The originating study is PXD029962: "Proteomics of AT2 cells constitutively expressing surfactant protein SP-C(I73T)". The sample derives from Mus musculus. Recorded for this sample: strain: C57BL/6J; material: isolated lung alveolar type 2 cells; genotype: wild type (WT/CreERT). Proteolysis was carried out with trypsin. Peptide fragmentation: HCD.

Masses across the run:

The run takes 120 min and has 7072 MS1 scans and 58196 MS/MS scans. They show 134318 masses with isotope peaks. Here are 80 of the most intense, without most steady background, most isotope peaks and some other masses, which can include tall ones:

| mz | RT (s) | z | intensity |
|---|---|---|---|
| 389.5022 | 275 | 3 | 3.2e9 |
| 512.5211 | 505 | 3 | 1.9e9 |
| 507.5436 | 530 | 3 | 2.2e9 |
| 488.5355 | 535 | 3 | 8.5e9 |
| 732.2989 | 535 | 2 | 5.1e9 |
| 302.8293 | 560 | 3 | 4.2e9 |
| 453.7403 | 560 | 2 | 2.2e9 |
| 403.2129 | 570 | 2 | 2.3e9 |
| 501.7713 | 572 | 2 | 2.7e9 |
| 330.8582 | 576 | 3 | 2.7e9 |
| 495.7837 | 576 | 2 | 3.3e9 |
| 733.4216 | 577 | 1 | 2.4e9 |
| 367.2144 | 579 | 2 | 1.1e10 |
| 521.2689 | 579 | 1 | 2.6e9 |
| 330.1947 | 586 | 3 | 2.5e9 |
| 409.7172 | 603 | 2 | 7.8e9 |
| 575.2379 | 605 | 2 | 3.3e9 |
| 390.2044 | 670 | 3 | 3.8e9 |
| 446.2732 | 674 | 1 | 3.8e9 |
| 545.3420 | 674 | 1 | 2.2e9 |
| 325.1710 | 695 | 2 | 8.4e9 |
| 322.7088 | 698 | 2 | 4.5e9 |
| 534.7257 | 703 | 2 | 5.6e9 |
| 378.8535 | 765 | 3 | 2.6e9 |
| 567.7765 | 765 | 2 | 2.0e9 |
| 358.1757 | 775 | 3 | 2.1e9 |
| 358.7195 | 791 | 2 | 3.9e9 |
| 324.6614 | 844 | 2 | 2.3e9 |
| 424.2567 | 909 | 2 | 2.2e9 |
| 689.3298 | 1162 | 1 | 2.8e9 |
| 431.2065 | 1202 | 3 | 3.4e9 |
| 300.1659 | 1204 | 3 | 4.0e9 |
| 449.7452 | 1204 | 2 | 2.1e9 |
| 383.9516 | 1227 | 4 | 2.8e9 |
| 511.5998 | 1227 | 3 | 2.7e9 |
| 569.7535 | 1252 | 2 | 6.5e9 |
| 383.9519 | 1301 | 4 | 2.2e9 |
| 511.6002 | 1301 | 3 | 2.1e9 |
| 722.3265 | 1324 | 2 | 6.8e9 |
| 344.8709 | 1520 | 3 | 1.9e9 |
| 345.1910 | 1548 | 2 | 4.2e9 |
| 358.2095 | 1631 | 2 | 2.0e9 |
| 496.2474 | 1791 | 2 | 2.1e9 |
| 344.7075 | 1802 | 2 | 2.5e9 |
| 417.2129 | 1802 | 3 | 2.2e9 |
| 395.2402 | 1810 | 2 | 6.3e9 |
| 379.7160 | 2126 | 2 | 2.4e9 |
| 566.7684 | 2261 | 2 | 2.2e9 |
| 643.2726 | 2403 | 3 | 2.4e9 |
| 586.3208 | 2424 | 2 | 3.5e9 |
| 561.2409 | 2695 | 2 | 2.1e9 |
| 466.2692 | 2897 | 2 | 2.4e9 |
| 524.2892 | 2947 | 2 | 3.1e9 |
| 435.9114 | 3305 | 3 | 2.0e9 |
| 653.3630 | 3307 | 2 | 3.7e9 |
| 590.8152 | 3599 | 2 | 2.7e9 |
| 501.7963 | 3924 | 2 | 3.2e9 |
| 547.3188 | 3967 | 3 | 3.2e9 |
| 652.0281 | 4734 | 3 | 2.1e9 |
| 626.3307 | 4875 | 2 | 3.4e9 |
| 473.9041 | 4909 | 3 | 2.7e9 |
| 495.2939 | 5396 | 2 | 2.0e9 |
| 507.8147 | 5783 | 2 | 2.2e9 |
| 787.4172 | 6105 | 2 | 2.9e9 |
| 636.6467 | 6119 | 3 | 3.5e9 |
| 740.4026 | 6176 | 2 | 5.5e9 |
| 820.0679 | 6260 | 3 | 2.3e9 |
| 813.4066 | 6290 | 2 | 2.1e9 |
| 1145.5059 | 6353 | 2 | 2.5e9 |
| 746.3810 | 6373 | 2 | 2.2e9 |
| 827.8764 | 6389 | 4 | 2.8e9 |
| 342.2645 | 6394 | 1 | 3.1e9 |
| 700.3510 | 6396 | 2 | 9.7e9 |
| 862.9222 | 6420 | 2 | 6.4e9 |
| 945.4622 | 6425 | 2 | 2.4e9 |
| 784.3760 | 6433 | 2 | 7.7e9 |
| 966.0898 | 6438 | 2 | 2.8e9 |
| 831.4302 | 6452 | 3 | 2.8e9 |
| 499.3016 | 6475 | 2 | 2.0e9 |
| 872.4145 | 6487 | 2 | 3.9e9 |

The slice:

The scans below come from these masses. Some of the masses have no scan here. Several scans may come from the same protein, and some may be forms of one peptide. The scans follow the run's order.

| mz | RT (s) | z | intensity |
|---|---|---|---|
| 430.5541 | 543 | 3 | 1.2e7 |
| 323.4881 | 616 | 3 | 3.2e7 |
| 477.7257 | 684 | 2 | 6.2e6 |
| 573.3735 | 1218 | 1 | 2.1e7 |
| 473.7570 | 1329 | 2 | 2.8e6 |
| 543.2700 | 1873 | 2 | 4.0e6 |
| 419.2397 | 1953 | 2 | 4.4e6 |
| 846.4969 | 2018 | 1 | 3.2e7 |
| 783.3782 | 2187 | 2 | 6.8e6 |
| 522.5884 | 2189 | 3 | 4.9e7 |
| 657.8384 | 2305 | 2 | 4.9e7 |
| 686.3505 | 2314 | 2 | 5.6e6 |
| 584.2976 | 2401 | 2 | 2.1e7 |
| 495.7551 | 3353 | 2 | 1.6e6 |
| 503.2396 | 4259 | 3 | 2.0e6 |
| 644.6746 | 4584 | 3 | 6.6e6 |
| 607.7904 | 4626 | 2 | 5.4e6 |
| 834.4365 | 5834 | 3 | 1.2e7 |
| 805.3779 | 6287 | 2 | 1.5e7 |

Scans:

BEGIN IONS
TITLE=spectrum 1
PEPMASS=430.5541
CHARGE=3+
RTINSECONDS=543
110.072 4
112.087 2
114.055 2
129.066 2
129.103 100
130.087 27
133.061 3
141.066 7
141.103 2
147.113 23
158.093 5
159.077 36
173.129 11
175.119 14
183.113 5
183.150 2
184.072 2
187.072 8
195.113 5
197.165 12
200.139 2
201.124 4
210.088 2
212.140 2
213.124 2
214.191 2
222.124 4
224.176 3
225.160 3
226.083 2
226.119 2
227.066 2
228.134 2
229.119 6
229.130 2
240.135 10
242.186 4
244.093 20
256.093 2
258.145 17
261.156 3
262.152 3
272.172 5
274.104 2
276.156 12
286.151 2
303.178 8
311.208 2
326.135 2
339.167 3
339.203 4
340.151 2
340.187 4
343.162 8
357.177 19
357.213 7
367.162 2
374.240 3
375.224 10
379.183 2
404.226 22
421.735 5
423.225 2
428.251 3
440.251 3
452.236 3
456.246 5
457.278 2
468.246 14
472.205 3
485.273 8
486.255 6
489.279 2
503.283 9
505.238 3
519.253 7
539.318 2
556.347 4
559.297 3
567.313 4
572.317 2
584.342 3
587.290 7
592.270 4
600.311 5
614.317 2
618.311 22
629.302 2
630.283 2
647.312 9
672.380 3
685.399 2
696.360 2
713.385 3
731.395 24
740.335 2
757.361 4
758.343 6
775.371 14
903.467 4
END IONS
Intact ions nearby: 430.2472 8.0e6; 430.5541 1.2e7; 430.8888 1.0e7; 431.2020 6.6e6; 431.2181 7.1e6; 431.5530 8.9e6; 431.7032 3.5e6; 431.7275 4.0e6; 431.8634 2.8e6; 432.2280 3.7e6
Annotated peaks: {"175.119": "y1", "303.178": "y3", "404.226": "y4", "519.253": "y5", "647.312": "y6", "775.371": "y7", "903.467": "y8", "452.236": "y8++", "187.072": "b2", "274.104": "b3", "258.145": "b5++", "158.093": "y1-NH3", "229.130": "y2-NH3", "286.151": "y3-NH3", "629.302": "y6-H2O", "630.283": "y6-NH3", "757.361": "y7-H2O", "758.343": "y7-NH3", "379.183": "y7-H2O++", "256.093": "b3-H2O", "159.077": "a2", "457.278": "internal SLKQ", "112.087": "immonium R-NH3"}
Matches:
* DASLKQQDTGAR [99%]
Source protein: Epiplakin (Eppk1, Q8R0W0)

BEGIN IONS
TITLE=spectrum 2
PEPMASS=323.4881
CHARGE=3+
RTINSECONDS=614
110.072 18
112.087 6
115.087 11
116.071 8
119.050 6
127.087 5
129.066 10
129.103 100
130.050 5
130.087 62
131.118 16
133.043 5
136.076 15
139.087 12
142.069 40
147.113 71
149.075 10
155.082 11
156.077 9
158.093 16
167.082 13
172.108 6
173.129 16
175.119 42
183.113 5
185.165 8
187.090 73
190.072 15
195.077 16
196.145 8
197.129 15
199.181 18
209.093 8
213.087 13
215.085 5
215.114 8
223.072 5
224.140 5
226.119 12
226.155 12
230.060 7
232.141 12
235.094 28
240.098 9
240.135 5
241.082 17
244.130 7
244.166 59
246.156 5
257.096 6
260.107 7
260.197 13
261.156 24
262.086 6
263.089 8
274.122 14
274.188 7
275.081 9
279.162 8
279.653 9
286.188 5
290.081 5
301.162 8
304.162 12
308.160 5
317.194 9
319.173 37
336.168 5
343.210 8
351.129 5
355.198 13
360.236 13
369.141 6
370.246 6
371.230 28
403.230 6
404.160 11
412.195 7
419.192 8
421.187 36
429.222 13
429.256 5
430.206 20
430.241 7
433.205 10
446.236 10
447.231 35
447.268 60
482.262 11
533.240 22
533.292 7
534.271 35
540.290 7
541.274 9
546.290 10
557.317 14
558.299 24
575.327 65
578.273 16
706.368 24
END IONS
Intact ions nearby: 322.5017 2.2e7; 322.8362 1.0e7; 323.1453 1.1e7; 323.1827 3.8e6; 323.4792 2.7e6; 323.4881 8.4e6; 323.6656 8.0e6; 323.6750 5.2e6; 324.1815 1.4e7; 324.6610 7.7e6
Annotated peaks: {"147.113": "y1", "360.236": "y3", "447.268": "y4", "224.140": "y4++", "575.327": "y5", "706.368": "y6", "263.089": "b2", "129.103": "y1-H2O", "130.087": "y1-NH3", "286.188": "y2-NH3", "343.210": "y3-NH3", "172.108": "y3-NH3++", "429.256": "y4-H2O", "430.241": "y4-NH3", "557.317": "y5-H2O", "558.299": "y5-NH3", "279.162": "y5-H2O++", "279.653": "y5-NH3++", "235.094": "a2", "301.162": "internal SGR", "404.160": "internal MQSG", "429.222": "internal QSGR", "112.087": "immonium R-NH3"}
Matches:
* MMMQSGRK [99%]
Source protein: ADP/ATP translocase 2 (Slc25a5, P51881) (or a close relative)

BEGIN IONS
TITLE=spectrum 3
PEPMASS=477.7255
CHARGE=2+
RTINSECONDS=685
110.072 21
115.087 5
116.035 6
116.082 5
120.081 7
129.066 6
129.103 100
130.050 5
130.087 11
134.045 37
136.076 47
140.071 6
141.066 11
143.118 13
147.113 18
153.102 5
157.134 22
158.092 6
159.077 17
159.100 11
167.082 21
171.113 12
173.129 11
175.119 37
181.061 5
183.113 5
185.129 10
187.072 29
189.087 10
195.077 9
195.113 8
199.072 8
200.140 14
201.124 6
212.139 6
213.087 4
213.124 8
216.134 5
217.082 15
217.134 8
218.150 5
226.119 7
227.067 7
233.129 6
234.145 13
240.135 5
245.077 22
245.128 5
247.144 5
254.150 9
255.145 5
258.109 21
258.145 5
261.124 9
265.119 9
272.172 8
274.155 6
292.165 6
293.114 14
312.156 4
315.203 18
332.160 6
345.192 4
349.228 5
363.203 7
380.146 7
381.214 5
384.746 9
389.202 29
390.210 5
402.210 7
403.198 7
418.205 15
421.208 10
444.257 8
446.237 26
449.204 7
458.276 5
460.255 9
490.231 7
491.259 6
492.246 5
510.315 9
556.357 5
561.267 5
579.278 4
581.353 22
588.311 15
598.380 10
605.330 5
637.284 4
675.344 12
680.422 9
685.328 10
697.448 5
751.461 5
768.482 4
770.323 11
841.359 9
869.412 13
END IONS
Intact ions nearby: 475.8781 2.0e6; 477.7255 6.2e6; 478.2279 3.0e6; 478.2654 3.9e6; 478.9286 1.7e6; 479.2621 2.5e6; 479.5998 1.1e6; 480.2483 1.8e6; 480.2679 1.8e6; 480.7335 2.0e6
Annotated peaks: {"134.045": "y1", "770.323": "y6", "841.359": "y7", "185.129": "b2", "605.330": "b5", "116.035": "y1-H2O", "245.077": "y2-H2O", "458.276": "b4-H2O", "157.134": "a2", "136.076": "immonium Y"}
Matches:
* LAKYESED [95%]
Source protein: Leucine zipper transcription factor-like protein 1 (Lztfl1, Q9JHQ5)

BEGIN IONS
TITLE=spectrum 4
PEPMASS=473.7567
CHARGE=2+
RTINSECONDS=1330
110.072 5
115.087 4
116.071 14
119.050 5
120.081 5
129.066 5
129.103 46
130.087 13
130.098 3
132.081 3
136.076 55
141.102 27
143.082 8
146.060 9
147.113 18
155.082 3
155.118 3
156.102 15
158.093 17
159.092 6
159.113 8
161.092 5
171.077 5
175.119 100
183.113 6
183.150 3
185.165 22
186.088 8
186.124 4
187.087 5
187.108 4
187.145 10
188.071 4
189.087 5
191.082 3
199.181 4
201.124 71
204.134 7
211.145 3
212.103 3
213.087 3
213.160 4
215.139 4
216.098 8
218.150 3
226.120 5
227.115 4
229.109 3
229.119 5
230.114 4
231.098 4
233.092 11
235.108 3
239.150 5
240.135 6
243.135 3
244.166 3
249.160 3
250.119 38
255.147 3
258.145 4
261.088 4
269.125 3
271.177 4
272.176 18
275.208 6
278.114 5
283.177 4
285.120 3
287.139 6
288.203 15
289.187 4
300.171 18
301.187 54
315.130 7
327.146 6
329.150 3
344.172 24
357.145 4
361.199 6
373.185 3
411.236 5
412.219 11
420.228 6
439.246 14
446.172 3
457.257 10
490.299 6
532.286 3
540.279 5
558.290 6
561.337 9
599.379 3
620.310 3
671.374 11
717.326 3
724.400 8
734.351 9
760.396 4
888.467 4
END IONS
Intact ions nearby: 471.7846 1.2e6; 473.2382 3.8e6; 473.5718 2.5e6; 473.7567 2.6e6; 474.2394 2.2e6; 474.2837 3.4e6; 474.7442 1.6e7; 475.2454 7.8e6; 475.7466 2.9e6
Annotated peaks: {"147.113": "y1", "218.150": "y2", "289.187": "y3", "420.228": "y4", "620.310": "y6", "734.351": "y7", "213.160": "b2", "129.103": "y1-H2O", "130.087": "y1-NH3", "201.124": "y2-NH3", "271.177": "y3-H2O", "717.326": "y7-NH3", "185.165": "a2"}
Matches:
* LVNAEMAAK [99%]
Source protein: Epiplakin (Eppk1, Q8R0W0)

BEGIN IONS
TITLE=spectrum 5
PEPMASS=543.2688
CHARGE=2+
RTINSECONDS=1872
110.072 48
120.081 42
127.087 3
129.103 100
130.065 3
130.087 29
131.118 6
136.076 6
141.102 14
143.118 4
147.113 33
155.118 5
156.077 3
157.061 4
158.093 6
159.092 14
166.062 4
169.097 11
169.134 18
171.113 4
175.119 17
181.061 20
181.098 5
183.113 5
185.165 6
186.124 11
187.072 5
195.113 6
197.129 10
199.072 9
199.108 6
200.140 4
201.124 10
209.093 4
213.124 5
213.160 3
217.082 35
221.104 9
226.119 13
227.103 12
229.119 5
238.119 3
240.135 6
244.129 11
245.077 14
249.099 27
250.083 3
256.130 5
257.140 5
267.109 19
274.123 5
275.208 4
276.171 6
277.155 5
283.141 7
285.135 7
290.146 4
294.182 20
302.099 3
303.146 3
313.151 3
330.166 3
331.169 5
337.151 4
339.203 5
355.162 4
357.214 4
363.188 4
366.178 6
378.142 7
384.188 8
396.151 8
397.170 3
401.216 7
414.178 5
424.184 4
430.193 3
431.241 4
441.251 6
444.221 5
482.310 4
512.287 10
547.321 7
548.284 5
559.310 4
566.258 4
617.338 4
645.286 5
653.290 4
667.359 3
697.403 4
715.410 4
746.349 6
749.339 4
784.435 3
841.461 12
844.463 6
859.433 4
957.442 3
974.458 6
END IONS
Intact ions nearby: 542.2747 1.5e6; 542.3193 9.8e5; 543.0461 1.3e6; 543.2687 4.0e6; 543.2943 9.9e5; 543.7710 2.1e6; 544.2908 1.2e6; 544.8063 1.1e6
Annotated peaks: {"147.113": "y1", "294.182": "y2", "441.251": "y3", "512.287": "y4", "697.403": "y5", "784.435": "y6", "841.461": "y7", "245.077": "b2", "302.099": "b3", "645.286": "b6", "129.103": "y1-H2O", "130.087": "y1-NH3", "276.171": "y2-H2O", "277.155": "y2-NH3", "217.082": "a2", "401.216": "internal GSK(+57.02)A", "120.081": "immonium F"}
Matches:
* DEGSK(+57.02)AFFK [90%]
Source protein: ADP/ATP translocase 2 (Slc25a5, P51881)

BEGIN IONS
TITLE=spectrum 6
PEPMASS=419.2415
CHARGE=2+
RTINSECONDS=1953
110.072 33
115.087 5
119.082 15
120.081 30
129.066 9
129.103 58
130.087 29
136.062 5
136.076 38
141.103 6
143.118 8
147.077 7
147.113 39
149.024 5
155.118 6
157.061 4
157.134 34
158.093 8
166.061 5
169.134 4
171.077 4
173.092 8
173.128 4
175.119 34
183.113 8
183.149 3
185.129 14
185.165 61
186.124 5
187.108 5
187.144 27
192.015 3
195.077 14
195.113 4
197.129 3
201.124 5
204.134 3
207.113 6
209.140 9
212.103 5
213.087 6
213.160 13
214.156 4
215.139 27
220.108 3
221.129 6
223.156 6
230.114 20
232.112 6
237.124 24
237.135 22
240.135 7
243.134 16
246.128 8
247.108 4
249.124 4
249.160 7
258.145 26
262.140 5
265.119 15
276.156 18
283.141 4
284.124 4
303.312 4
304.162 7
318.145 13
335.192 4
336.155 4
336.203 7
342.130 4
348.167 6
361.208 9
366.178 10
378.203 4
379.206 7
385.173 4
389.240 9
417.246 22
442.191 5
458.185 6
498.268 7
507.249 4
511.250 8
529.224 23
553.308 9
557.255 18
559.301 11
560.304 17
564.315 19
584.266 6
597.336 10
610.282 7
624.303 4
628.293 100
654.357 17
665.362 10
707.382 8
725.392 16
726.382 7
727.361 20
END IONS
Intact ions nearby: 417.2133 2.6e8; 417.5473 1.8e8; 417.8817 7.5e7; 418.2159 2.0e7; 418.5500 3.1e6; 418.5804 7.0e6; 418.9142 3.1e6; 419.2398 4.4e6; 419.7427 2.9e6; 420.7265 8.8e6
Annotated peaks: {"147.113": "y1", "276.156": "y2", "389.240": "y3", "265.119": "b2", "336.155": "b3", "129.103": "y1-H2O", "130.087": "y1-NH3", "258.145": "y2-H2O", "247.108": "b2-H2O", "318.145": "b3-H2O", "237.124": "a2", "136.076": "immonium Y"}
Matches:
* YTAILEK [55%]
* other [45%]

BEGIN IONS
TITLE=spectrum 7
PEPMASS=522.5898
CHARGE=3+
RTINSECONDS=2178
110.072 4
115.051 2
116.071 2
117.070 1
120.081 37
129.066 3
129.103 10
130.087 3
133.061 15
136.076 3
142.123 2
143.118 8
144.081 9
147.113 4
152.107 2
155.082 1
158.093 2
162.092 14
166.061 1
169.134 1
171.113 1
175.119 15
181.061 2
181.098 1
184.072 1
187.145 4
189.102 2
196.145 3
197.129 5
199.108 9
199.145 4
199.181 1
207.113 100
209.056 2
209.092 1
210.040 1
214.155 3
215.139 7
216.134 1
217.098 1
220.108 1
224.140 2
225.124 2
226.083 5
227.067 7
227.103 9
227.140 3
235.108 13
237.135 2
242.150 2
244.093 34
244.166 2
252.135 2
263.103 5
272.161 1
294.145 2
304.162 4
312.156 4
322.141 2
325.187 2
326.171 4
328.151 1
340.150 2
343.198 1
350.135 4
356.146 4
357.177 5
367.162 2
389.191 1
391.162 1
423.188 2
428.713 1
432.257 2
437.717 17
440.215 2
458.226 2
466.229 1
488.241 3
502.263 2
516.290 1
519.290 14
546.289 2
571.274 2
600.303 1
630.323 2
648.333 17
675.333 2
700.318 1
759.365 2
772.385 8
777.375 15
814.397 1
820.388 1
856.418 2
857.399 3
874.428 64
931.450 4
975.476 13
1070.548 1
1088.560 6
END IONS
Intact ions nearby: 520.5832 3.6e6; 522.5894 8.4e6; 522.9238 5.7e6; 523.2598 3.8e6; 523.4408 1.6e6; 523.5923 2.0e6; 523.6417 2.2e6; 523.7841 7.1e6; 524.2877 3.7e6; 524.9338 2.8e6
Annotated peaks: {"175.119": "y1", "304.162": "y2", "432.257": "y3", "519.290": "y4", "648.333": "y5", "777.375": "y6", "389.191": "y6++", "874.428": "y7", "437.717": "y7++", "975.476": "y8", "488.241": "y8++", "1088.560": "y9", "235.108": "b2", "350.135": "b3", "158.093": "y1-NH3", "502.263": "y4-NH3", "630.323": "y5-H2O", "759.365": "y6-H2O", "856.418": "y7-H2O", "857.399": "y7-NH3", "428.713": "y7-H2O++", "1070.548": "y9-H2O", "600.303": "y10-NH3++", "217.098": "b2-H2O", "207.113": "a2", "322.141": "a3", "171.113": "internal TP-CO", "181.098": "internal TP-H2O", "187.145": "internal LT-CO", "197.129": "internal LT-H2O", "199.108": "internal TP", "209.092": "internal PE-H2O", "214.155": "internal QL-CO", "215.139": "internal LT", "216.134": "internal SK", "227.103": "internal PE", "242.150": "internal QL", "244.093": "internal DQ", "263.103": "internal FD", "325.187": "internal QLT-H2O", "328.151": "internal TPE", "343.198": "internal QLT", "356.146": "internal PEE", "357.177": "internal DQL", "391.162": "internal FDQ", "458.226": "internal DQLT", "571.274": "internal PEESK", "700.318": "internal PEESKE", "120.081": "immonium F"}
Matches:
* SFDQLTPEESKER [99%]
Source protein: Calumenin (Calu, O35887)

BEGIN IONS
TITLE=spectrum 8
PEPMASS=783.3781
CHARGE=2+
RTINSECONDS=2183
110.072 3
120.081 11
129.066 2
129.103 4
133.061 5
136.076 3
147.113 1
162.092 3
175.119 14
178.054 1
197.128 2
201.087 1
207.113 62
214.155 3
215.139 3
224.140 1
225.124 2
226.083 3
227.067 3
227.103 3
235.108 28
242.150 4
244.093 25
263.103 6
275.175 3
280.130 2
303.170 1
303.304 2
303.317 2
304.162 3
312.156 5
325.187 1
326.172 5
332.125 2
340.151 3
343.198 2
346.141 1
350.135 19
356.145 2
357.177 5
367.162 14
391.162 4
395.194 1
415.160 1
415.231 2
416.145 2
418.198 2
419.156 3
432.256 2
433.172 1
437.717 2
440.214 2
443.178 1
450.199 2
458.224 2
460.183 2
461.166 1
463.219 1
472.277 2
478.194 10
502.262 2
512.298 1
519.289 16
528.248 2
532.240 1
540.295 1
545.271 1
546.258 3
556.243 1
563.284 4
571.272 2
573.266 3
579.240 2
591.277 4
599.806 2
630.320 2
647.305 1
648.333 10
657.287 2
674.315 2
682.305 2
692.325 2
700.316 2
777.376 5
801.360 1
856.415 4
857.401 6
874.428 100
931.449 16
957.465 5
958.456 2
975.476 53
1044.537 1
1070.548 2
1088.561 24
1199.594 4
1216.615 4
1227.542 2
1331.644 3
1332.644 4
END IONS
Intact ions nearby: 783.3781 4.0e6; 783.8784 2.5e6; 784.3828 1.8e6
The same neutral mass as scan 7, at another charge and at about the same time. The peaks in common include that scan's y3, y4, y5, y6, y7, y7++, y8 and y9.
Annotated peaks: {"175.119": "y1", "304.162": "y2", "432.256": "y3", "519.289": "y4", "648.333": "y5", "777.376": "y6", "874.428": "y7", "437.717": "y7++", "975.476": "y8", "1088.561": "y9", "1216.615": "y10", "1331.644": "y11", "235.108": "b2", "350.135": "b3", "478.194": "b4", "591.277": "b5", "692.325": "b6", "415.231": "y3-NH3", "502.262": "y4-NH3", "630.320": "y5-H2O", "856.415": "y7-H2O", "857.401": "y7-NH3", "957.465": "y8-H2O", "958.456": "y8-NH3", "1070.548": "y9-H2O", "1199.594": "y10-NH3", "599.806": "y10-H2O++", "332.125": "b3-H2O", "460.183": "b4-H2O", "461.166": "b4-NH3", "573.266": "b5-H2O", "674.315": "b6-H2O", "207.113": "a2", "450.199": "a4", "563.284": "a5", "197.128": "internal LT-H2O", "214.155": "internal QL-CO", "215.139": "internal LT", "227.103": "internal PE", "242.150": "internal QL", "244.093": "internal DQ", "263.103": "internal FD", "325.187": "internal QLT-H2O", "343.198": "internal QLT", "356.145": "internal PEE", "357.177": "internal DQL", "391.162": "internal FDQ", "443.178": "internal PEES", "458.224": "internal DQLT", "571.272": "internal PEESK", "700.316": "internal PEESKE", "120.081": "immonium F", "1332.644": "y11 iso1"}
Matches:
* SFDQLTPEESKER [99%]
Source protein: Calumenin (Calu, O35887)

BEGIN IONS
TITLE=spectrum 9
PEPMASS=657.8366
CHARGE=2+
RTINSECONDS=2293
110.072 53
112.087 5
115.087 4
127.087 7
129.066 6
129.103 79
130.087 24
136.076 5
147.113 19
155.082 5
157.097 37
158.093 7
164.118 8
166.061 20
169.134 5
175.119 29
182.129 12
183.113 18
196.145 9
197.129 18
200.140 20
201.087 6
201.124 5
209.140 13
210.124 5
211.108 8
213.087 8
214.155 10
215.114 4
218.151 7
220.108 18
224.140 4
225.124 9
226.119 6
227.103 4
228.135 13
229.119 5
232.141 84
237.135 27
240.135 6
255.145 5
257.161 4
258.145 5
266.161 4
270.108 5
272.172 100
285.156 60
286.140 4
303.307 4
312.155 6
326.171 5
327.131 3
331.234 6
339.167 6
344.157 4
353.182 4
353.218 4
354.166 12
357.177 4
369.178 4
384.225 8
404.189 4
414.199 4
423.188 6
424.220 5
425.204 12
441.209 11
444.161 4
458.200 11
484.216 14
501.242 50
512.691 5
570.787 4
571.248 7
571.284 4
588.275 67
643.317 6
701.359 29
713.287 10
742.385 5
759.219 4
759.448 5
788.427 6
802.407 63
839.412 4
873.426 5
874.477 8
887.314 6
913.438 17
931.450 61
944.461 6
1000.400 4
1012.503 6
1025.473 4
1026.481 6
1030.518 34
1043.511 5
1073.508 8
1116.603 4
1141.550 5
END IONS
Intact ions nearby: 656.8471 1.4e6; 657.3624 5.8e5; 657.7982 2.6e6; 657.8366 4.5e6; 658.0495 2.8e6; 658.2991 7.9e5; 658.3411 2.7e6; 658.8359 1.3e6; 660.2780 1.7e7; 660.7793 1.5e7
Annotated peaks: {"175.119": "y1", "232.141": "y2", "404.189": "y4", "501.242": "y5", "588.275": "y6", "701.359": "y7", "802.407": "y8", "931.450": "y9", "1030.518": "y10", "157.097": "b2", "285.156": "b3", "384.225": "b4", "158.093": "y1-NH3", "215.114": "y2-NH3", "484.216": "y5-NH3", "571.248": "y6-NH3", "913.438": "y9-H2O", "1012.503": "y10-H2O", "1141.550": "y11-NH3", "570.787": "y11-H2O++", "571.284": "y11-NH3++", "129.103": "a2", "257.161": "a3", "127.087": "internal PG-CO", "155.082": "internal PG", "183.113": "internal IS-H2O", "200.140": "internal VQ-CO", "201.124": "internal IS", "211.108": "internal VE-H2O", "228.135": "internal VQ", "229.119": "internal VE", "270.108": "internal PGD", "327.131": "internal PGDG", "339.167": "internal QVE-H2O", "357.177": "internal QVE", "112.087": "immonium R-NH3"}
Matches:
* GVQVETISPGDGR [99%]
Source protein: Peptidyl-prolyl cis-trans isomerase FKBP1A (Fkbp1a, P26883)

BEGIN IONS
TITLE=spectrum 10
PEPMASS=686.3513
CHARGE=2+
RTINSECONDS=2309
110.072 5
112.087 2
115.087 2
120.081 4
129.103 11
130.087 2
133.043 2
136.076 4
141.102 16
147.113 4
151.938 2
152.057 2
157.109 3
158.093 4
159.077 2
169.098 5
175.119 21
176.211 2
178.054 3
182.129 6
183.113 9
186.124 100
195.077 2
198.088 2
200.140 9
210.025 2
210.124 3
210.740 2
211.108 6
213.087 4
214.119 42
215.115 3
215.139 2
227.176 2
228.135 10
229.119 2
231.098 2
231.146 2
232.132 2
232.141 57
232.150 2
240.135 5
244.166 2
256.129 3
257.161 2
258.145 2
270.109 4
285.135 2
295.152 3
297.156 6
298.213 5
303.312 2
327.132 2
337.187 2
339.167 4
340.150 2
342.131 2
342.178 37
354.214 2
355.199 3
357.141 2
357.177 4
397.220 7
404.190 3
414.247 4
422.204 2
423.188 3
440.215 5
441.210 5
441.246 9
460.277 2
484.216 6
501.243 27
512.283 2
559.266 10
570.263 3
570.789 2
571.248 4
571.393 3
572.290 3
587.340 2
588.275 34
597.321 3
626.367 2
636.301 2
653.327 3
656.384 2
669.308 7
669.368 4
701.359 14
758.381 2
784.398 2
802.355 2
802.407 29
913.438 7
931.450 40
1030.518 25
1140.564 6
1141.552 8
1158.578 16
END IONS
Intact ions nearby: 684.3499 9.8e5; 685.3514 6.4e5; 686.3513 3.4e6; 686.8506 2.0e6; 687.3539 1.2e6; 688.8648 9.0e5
Compared with scan 9, the neutral mass is about 57.03 Da heavier. The peaks in common include that scan's y2, y4, y5, y6, y7, y8, y9 and y10. Shifted by that mass: scan 9's b3 to 342.178, b4 to 441.246.
Annotated peaks: {"175.119": "y1", "232.141": "y2", "404.190": "y4", "501.243": "y5", "588.275": "y6", "701.359": "y7", "802.407": "y8", "931.450": "y9", "1030.518": "y10", "1158.578": "y11", "214.119": "b2", "342.178": "b3", "441.246": "b4", "1140.564": "b11", "157.109": "y1-H2O", "158.093": "y1-NH3", "215.115": "y2-NH3", "484.216": "y5-NH3", "570.263": "y6-H2O", "571.248": "y6-NH3", "784.398": "y8-H2O", "913.438": "y9-H2O", "1141.552": "y11-NH3", "570.789": "y11-H2O++", "653.327": "b6-H2O", "186.124": "a2", "200.140": "internal VQ-CO", "211.108": "internal VE-H2O", "213.087": "internal ET-H2O", "215.139": "internal TI", "228.135": "internal VQ", "229.119": "internal VE", "231.098": "internal ET", "270.109": "internal PGD", "327.132": "internal PGDG", "339.167": "internal QVE-H2O", "355.199": "internal ISPG", "357.141": "internal SPGD", "357.177": "internal QVE", "112.087": "immonium R-NH3"}
Matches:
* (+57.02)-GVQVETISPGDGR [75%]
* other [25%]
Source protein: Peptidyl-prolyl cis-trans isomerase FKBP1A (Fkbp1a, P26883), if the peptide is right

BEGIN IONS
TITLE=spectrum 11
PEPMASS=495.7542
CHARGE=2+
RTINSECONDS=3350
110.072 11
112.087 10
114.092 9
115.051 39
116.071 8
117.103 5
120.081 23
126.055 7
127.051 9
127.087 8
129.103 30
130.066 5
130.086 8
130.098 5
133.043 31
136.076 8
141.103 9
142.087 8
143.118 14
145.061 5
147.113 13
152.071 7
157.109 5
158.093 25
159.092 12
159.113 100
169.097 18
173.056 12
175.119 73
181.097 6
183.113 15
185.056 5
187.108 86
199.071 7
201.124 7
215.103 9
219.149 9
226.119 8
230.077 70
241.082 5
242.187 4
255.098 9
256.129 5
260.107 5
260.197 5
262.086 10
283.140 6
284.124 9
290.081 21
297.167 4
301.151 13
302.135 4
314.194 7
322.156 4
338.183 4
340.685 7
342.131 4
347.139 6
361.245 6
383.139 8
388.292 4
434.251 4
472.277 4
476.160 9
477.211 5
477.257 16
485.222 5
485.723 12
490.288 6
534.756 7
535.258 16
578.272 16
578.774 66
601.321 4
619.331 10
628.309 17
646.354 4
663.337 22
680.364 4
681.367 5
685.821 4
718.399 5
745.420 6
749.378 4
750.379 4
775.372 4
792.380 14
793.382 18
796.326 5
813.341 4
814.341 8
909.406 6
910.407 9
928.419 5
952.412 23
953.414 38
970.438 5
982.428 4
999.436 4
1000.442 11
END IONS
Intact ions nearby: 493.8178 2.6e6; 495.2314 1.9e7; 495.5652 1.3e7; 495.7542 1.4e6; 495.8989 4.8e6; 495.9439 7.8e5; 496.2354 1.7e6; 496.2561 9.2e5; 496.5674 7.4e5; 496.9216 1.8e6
Annotated peaks: {"147.113": "y1", "260.197": "y2", "361.245": "y3", "490.288": "y4", "619.331": "y5", "718.399": "y6", "129.103": "y1-H2O", "130.086": "y1-NH3", "242.187": "y2-H2O", "472.277": "y4-H2O", "601.321": "y5-H2O", "255.098": "b2-H2O", "116.071": "a1"}
Matches:
* (+42.01)-TEVEETLK [90%]
Source protein: Dynein light chain roadblock-type 2 (Dynlrb2, Q9DAJ5)

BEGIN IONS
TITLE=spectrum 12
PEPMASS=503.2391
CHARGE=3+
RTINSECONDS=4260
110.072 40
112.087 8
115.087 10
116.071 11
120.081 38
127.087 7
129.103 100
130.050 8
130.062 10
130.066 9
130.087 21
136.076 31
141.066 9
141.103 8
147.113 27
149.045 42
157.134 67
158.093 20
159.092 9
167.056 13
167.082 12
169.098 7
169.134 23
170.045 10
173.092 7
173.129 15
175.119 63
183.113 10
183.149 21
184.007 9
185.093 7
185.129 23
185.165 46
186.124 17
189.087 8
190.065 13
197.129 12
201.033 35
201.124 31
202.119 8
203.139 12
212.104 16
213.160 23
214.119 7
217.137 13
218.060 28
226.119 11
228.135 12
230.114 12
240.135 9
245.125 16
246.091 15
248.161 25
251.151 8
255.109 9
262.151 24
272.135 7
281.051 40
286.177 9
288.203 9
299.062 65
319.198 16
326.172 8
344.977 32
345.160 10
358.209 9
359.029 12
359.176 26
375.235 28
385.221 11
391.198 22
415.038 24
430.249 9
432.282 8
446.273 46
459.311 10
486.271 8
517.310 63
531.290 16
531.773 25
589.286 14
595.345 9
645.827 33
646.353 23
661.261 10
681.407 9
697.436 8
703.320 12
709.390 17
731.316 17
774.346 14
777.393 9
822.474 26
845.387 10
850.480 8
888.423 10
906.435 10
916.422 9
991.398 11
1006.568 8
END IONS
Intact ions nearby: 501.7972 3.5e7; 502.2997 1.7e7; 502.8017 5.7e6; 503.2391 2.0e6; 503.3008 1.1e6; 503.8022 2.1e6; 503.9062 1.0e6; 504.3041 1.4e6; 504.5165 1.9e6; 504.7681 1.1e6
Annotated peaks: {"175.119": "y1", "262.151": "y2", "375.235": "y3", "446.273": "y4", "517.310": "y5", "646.353": "y6", "777.393": "y7", "906.435": "y8", "531.773": "y9++", "589.286": "y10++", "645.827": "y11++", "218.060": "b2", "731.316": "b6", "991.398": "b8", "158.093": "y1-NH3", "245.125": "y2-NH3", "358.209": "y3-NH3", "888.423": "y8-H2O", "190.065": "a2", "703.320": "a6", "385.221": "internal IDR", "112.087": "immonium R-NH3"}
Matches:
* GC(+57.02)IDREMEAALSR [99%]
Source protein: Epiplakin (Eppk1, Q8R0W0)

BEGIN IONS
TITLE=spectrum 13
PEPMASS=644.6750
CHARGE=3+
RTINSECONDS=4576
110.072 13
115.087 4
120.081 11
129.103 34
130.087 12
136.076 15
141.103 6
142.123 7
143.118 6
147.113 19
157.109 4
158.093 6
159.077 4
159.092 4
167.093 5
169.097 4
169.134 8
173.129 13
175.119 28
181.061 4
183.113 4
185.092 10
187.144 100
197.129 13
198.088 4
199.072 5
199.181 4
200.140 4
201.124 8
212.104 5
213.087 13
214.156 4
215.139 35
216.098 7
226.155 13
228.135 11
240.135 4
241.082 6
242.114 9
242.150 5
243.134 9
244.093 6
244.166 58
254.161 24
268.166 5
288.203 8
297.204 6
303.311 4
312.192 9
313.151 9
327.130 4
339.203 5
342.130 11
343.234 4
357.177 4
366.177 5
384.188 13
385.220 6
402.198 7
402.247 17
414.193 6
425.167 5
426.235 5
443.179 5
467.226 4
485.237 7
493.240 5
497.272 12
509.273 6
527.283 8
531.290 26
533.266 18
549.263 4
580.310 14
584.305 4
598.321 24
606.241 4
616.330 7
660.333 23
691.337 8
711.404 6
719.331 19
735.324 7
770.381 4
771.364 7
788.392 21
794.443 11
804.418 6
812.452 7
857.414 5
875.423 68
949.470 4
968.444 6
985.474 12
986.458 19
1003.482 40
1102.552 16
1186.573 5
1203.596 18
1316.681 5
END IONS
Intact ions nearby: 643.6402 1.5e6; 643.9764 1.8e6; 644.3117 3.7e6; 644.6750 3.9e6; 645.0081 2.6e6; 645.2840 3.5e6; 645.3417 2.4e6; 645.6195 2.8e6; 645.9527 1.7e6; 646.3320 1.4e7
Annotated peaks: {"175.119": "y1", "288.203": "y2", "402.247": "y3", "531.290": "y4", "660.333": "y5", "788.392": "y6", "875.423": "y7", "1003.482": "y8", "1102.552": "y9", "1203.596": "y10", "1316.681": "y11", "215.139": "b2", "616.330": "b7", "157.109": "y1-H2O", "158.093": "y1-NH3", "385.220": "y3-NH3", "770.381": "y6-H2O", "771.364": "y6-NH3", "857.414": "y7-H2O", "985.474": "y8-H2O", "986.458": "y8-NH3", "493.240": "y8-H2O++", "1186.573": "y10-NH3", "197.129": "b2-H2O", "527.283": "b6-H2O", "598.321": "b7-H2O", "711.404": "b8-H2O", "812.452": "b9-H2O", "187.144": "a2", "159.077": "internal TG", "173.129": "internal TV-CO", "183.113": "internal TV-H2O", "198.088": "internal QS-H2O", "200.140": "internal VQ-CO", "201.124": "internal TV", "216.098": "internal QS", "228.135": "internal VQ", "244.093": "internal EN", "357.177": "internal ENL"}
Matches:
* TLTGTAALTVQSQEENLR [99%]
Source protein: Leukotriene A-4 hydrolase (Lta4h, P24527)

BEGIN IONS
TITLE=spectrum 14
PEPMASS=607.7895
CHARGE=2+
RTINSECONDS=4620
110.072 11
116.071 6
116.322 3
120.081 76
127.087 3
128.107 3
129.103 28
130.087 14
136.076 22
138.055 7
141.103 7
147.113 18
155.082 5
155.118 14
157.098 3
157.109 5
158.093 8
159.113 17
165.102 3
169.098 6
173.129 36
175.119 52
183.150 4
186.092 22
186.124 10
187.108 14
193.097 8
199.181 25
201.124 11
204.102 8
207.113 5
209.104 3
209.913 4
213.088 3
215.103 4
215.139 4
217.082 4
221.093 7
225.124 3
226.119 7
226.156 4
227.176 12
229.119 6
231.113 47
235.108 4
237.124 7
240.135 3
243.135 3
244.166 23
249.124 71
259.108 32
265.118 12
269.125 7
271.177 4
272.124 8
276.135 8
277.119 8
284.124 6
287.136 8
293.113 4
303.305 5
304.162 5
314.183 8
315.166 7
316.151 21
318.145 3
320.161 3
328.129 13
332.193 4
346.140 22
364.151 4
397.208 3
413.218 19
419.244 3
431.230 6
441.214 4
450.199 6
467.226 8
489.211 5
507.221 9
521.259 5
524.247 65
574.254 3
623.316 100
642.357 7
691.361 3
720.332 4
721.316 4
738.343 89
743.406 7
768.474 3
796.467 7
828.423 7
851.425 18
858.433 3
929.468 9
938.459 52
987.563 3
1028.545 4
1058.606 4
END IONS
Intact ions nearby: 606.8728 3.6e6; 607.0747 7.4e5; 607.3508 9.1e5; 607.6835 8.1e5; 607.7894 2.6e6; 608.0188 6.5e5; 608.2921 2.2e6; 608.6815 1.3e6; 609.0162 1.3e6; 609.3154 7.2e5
Annotated peaks: {"175.119": "y1", "304.162": "y2", "467.226": "y3", "524.247": "y4", "623.316": "y5", "738.343": "y6", "851.425": "y7", "938.459": "y8", "277.119": "b2", "364.151": "b3", "157.109": "y1-H2O", "158.093": "y1-NH3", "287.136": "y2-NH3", "450.199": "y3-NH3", "507.221": "y4-NH3", "720.332": "y6-H2O", "721.316": "y6-NH3", "259.108": "b2-H2O", "346.140": "b3-H2O", "574.254": "b5-H2O", "249.124": "a2", "129.103": "internal VG-CO", "157.098": "internal VG", "173.129": "internal SI-CO", "187.108": "internal DV-CO", "193.097": "internal GY-CO", "201.124": "internal SI", "207.113": "internal FS-CO", "215.103": "internal DV", "221.093": "internal GY", "229.119": "internal ID", "235.108": "internal FS", "265.118": "internal YE-CO", "272.124": "internal DVG", "293.113": "internal YE", "316.151": "internal SID", "320.161": "internal VGY", "120.081": "immonium F", "136.076": "immonium Y"}
Matches:
* EFSIDVGYER [99%]
Source protein: Actin-related protein 3 (Actr3, Q99JY9)

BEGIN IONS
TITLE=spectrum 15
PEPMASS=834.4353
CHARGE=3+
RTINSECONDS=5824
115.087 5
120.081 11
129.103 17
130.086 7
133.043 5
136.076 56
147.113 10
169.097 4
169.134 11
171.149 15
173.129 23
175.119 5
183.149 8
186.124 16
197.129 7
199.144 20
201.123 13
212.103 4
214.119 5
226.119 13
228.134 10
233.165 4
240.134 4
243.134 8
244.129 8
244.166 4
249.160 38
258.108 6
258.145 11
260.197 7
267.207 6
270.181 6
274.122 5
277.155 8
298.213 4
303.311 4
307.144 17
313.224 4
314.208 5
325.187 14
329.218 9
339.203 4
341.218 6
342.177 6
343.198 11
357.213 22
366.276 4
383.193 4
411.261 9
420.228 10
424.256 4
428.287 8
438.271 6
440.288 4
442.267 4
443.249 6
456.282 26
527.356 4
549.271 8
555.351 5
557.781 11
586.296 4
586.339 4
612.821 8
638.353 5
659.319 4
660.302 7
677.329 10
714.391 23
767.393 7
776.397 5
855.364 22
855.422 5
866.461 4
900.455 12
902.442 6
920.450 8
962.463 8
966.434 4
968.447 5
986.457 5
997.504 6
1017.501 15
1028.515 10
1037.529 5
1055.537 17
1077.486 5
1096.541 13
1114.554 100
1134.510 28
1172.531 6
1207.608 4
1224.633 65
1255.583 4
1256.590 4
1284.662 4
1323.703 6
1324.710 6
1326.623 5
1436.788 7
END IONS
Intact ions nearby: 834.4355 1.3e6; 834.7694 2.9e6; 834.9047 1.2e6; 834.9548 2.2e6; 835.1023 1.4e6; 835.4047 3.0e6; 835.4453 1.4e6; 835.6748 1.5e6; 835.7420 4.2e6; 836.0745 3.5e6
Annotated peaks: {"147.113": "y1", "714.391": "y6", "900.455": "y8", "1028.515": "y9", "1224.633": "y11", "612.821": "y11++", "1323.703": "y12", "1436.788": "y13", "277.155": "b2", "966.434": "b10", "129.103": "y1-H2O", "130.086": "y1-NH3", "258.145": "y2-H2O", "1207.608": "y11-NH3", "249.160": "a2", "228.134": "internal LGG", "270.181": "internal GVL", "325.187": "internal PVQ", "341.218": "internal IAGV", "424.256": "internal VPVQ", "133.043": "immonium C(cam)", "136.076": "immonium Y", "1324.710": "y12 iso1"}
Matches:
* YLGGSSC(+57.02)IAGVLVPVQGEPGRQEK [90%]
Source protein: Epiplakin (Eppk1, Q8R0W0)
Looks chimeric with: VVVSGLPPSGSWQDLK, 2+, precursor 834.95. Ions: b2 199.144, y2 260.197, b3 298.213, b5 442.267, b6 555.351, y6 776.397, y8 920.450, y9 1017.501, y10 1114.554, y12 1284.662

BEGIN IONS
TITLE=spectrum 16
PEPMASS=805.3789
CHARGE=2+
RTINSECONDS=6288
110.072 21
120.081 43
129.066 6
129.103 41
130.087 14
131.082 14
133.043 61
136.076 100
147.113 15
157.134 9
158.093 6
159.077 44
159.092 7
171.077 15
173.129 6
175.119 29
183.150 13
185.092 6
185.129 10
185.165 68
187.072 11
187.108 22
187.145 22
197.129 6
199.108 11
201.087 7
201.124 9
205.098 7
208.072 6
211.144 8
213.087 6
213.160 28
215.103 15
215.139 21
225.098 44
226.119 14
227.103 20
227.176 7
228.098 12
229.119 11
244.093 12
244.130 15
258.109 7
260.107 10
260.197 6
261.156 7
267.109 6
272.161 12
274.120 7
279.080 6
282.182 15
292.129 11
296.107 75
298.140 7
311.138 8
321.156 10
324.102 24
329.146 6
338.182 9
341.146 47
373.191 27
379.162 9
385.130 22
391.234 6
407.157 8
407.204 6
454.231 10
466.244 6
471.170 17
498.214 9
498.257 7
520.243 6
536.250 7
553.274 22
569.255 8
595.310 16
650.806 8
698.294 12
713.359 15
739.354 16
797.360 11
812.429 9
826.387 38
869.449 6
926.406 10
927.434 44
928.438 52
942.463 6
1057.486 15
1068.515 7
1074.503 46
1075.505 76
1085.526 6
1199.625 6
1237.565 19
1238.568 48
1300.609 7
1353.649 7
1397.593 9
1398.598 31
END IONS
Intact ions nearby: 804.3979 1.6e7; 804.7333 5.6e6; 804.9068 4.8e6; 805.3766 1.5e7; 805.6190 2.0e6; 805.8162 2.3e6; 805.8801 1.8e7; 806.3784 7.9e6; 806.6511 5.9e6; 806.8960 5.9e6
Annotated peaks: {"175.119": "y1", "338.182": "y2", "466.244": "y3", "553.274": "y4", "739.354": "y5", "826.387": "y6", "927.434": "y7", "1074.503": "y8", "1237.565": "y9", "1397.593": "y10", "213.160": "b2", "373.191": "b3", "536.250": "b4", "1057.486": "b8", "158.093": "y1-NH3", "321.156": "y2-NH3", "185.165": "a2", "379.162": "internal SQY", "471.170": "internal C(+57.02)YF", "120.081": "immonium F", "133.043": "immonium C(cam)", "136.076": "immonium Y", "159.092": "immonium W", "928.438": "y7 iso1"}
Matches:
* LVC(+57.02)YFTSWSQYR [99%]
Source protein: Chitinase-3-like protein 1 (Chi3l1, Q61362)

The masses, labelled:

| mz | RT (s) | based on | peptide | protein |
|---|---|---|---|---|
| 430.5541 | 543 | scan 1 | DASLKQQDTGAR | Eppk1 |
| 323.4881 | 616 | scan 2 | MMMQSGRK | Slc25a5 (or a close relative) |
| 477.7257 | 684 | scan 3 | LAKYESED | Lztfl1 |
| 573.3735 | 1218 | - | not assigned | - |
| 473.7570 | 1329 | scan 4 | LVNAEMAAK | Eppk1 |
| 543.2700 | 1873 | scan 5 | DEGSK(+57.02)AFFK | Slc25a5 |
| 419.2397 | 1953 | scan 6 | YTAILEK (uncertain) | - |
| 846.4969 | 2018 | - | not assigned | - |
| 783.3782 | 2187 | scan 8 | SFDQLTPEESKER | Calu |
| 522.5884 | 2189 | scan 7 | SFDQLTPEESKER | Calu |
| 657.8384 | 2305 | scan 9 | GVQVETISPGDGR | Fkbp1a |
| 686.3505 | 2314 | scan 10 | (+57.02)-GVQVETISPGDGR (uncertain) | Fkbp1a, if the peptide is right |
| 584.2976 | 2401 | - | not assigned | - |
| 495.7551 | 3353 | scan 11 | (+42.01)-TEVEETLK | Dynlrb2 |
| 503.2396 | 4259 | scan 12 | GC(+57.02)IDREMEAALSR | Eppk1 |
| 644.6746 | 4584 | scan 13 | TLTGTAALTVQSQEENLR | Lta4h |
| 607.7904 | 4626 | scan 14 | EFSIDVGYER | Actr3 |
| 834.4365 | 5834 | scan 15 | YLGGSSC(+57.02)IAGVLVPVQGEPGRQEK | Eppk1 |
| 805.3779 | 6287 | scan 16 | LVC(+57.02)YFTSWSQYR | Chi3l1 |

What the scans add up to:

- Scans 1, 4, 12 and 15: 4 peptides of Epiplakin (Eppk1, Q8R0W0). These scans cover residues 1075-1087, 1976-1984, 2590-2601 and 2742-2765 of its 6548 residues.
- Scans 2 and 5: 2 peptides of ADP/ATP translocase 2 (Slc25a5, P51881). These scans cover residues 238-245 and 264-272 of its 298 residues. 1 of the peptides could also come from a close relative.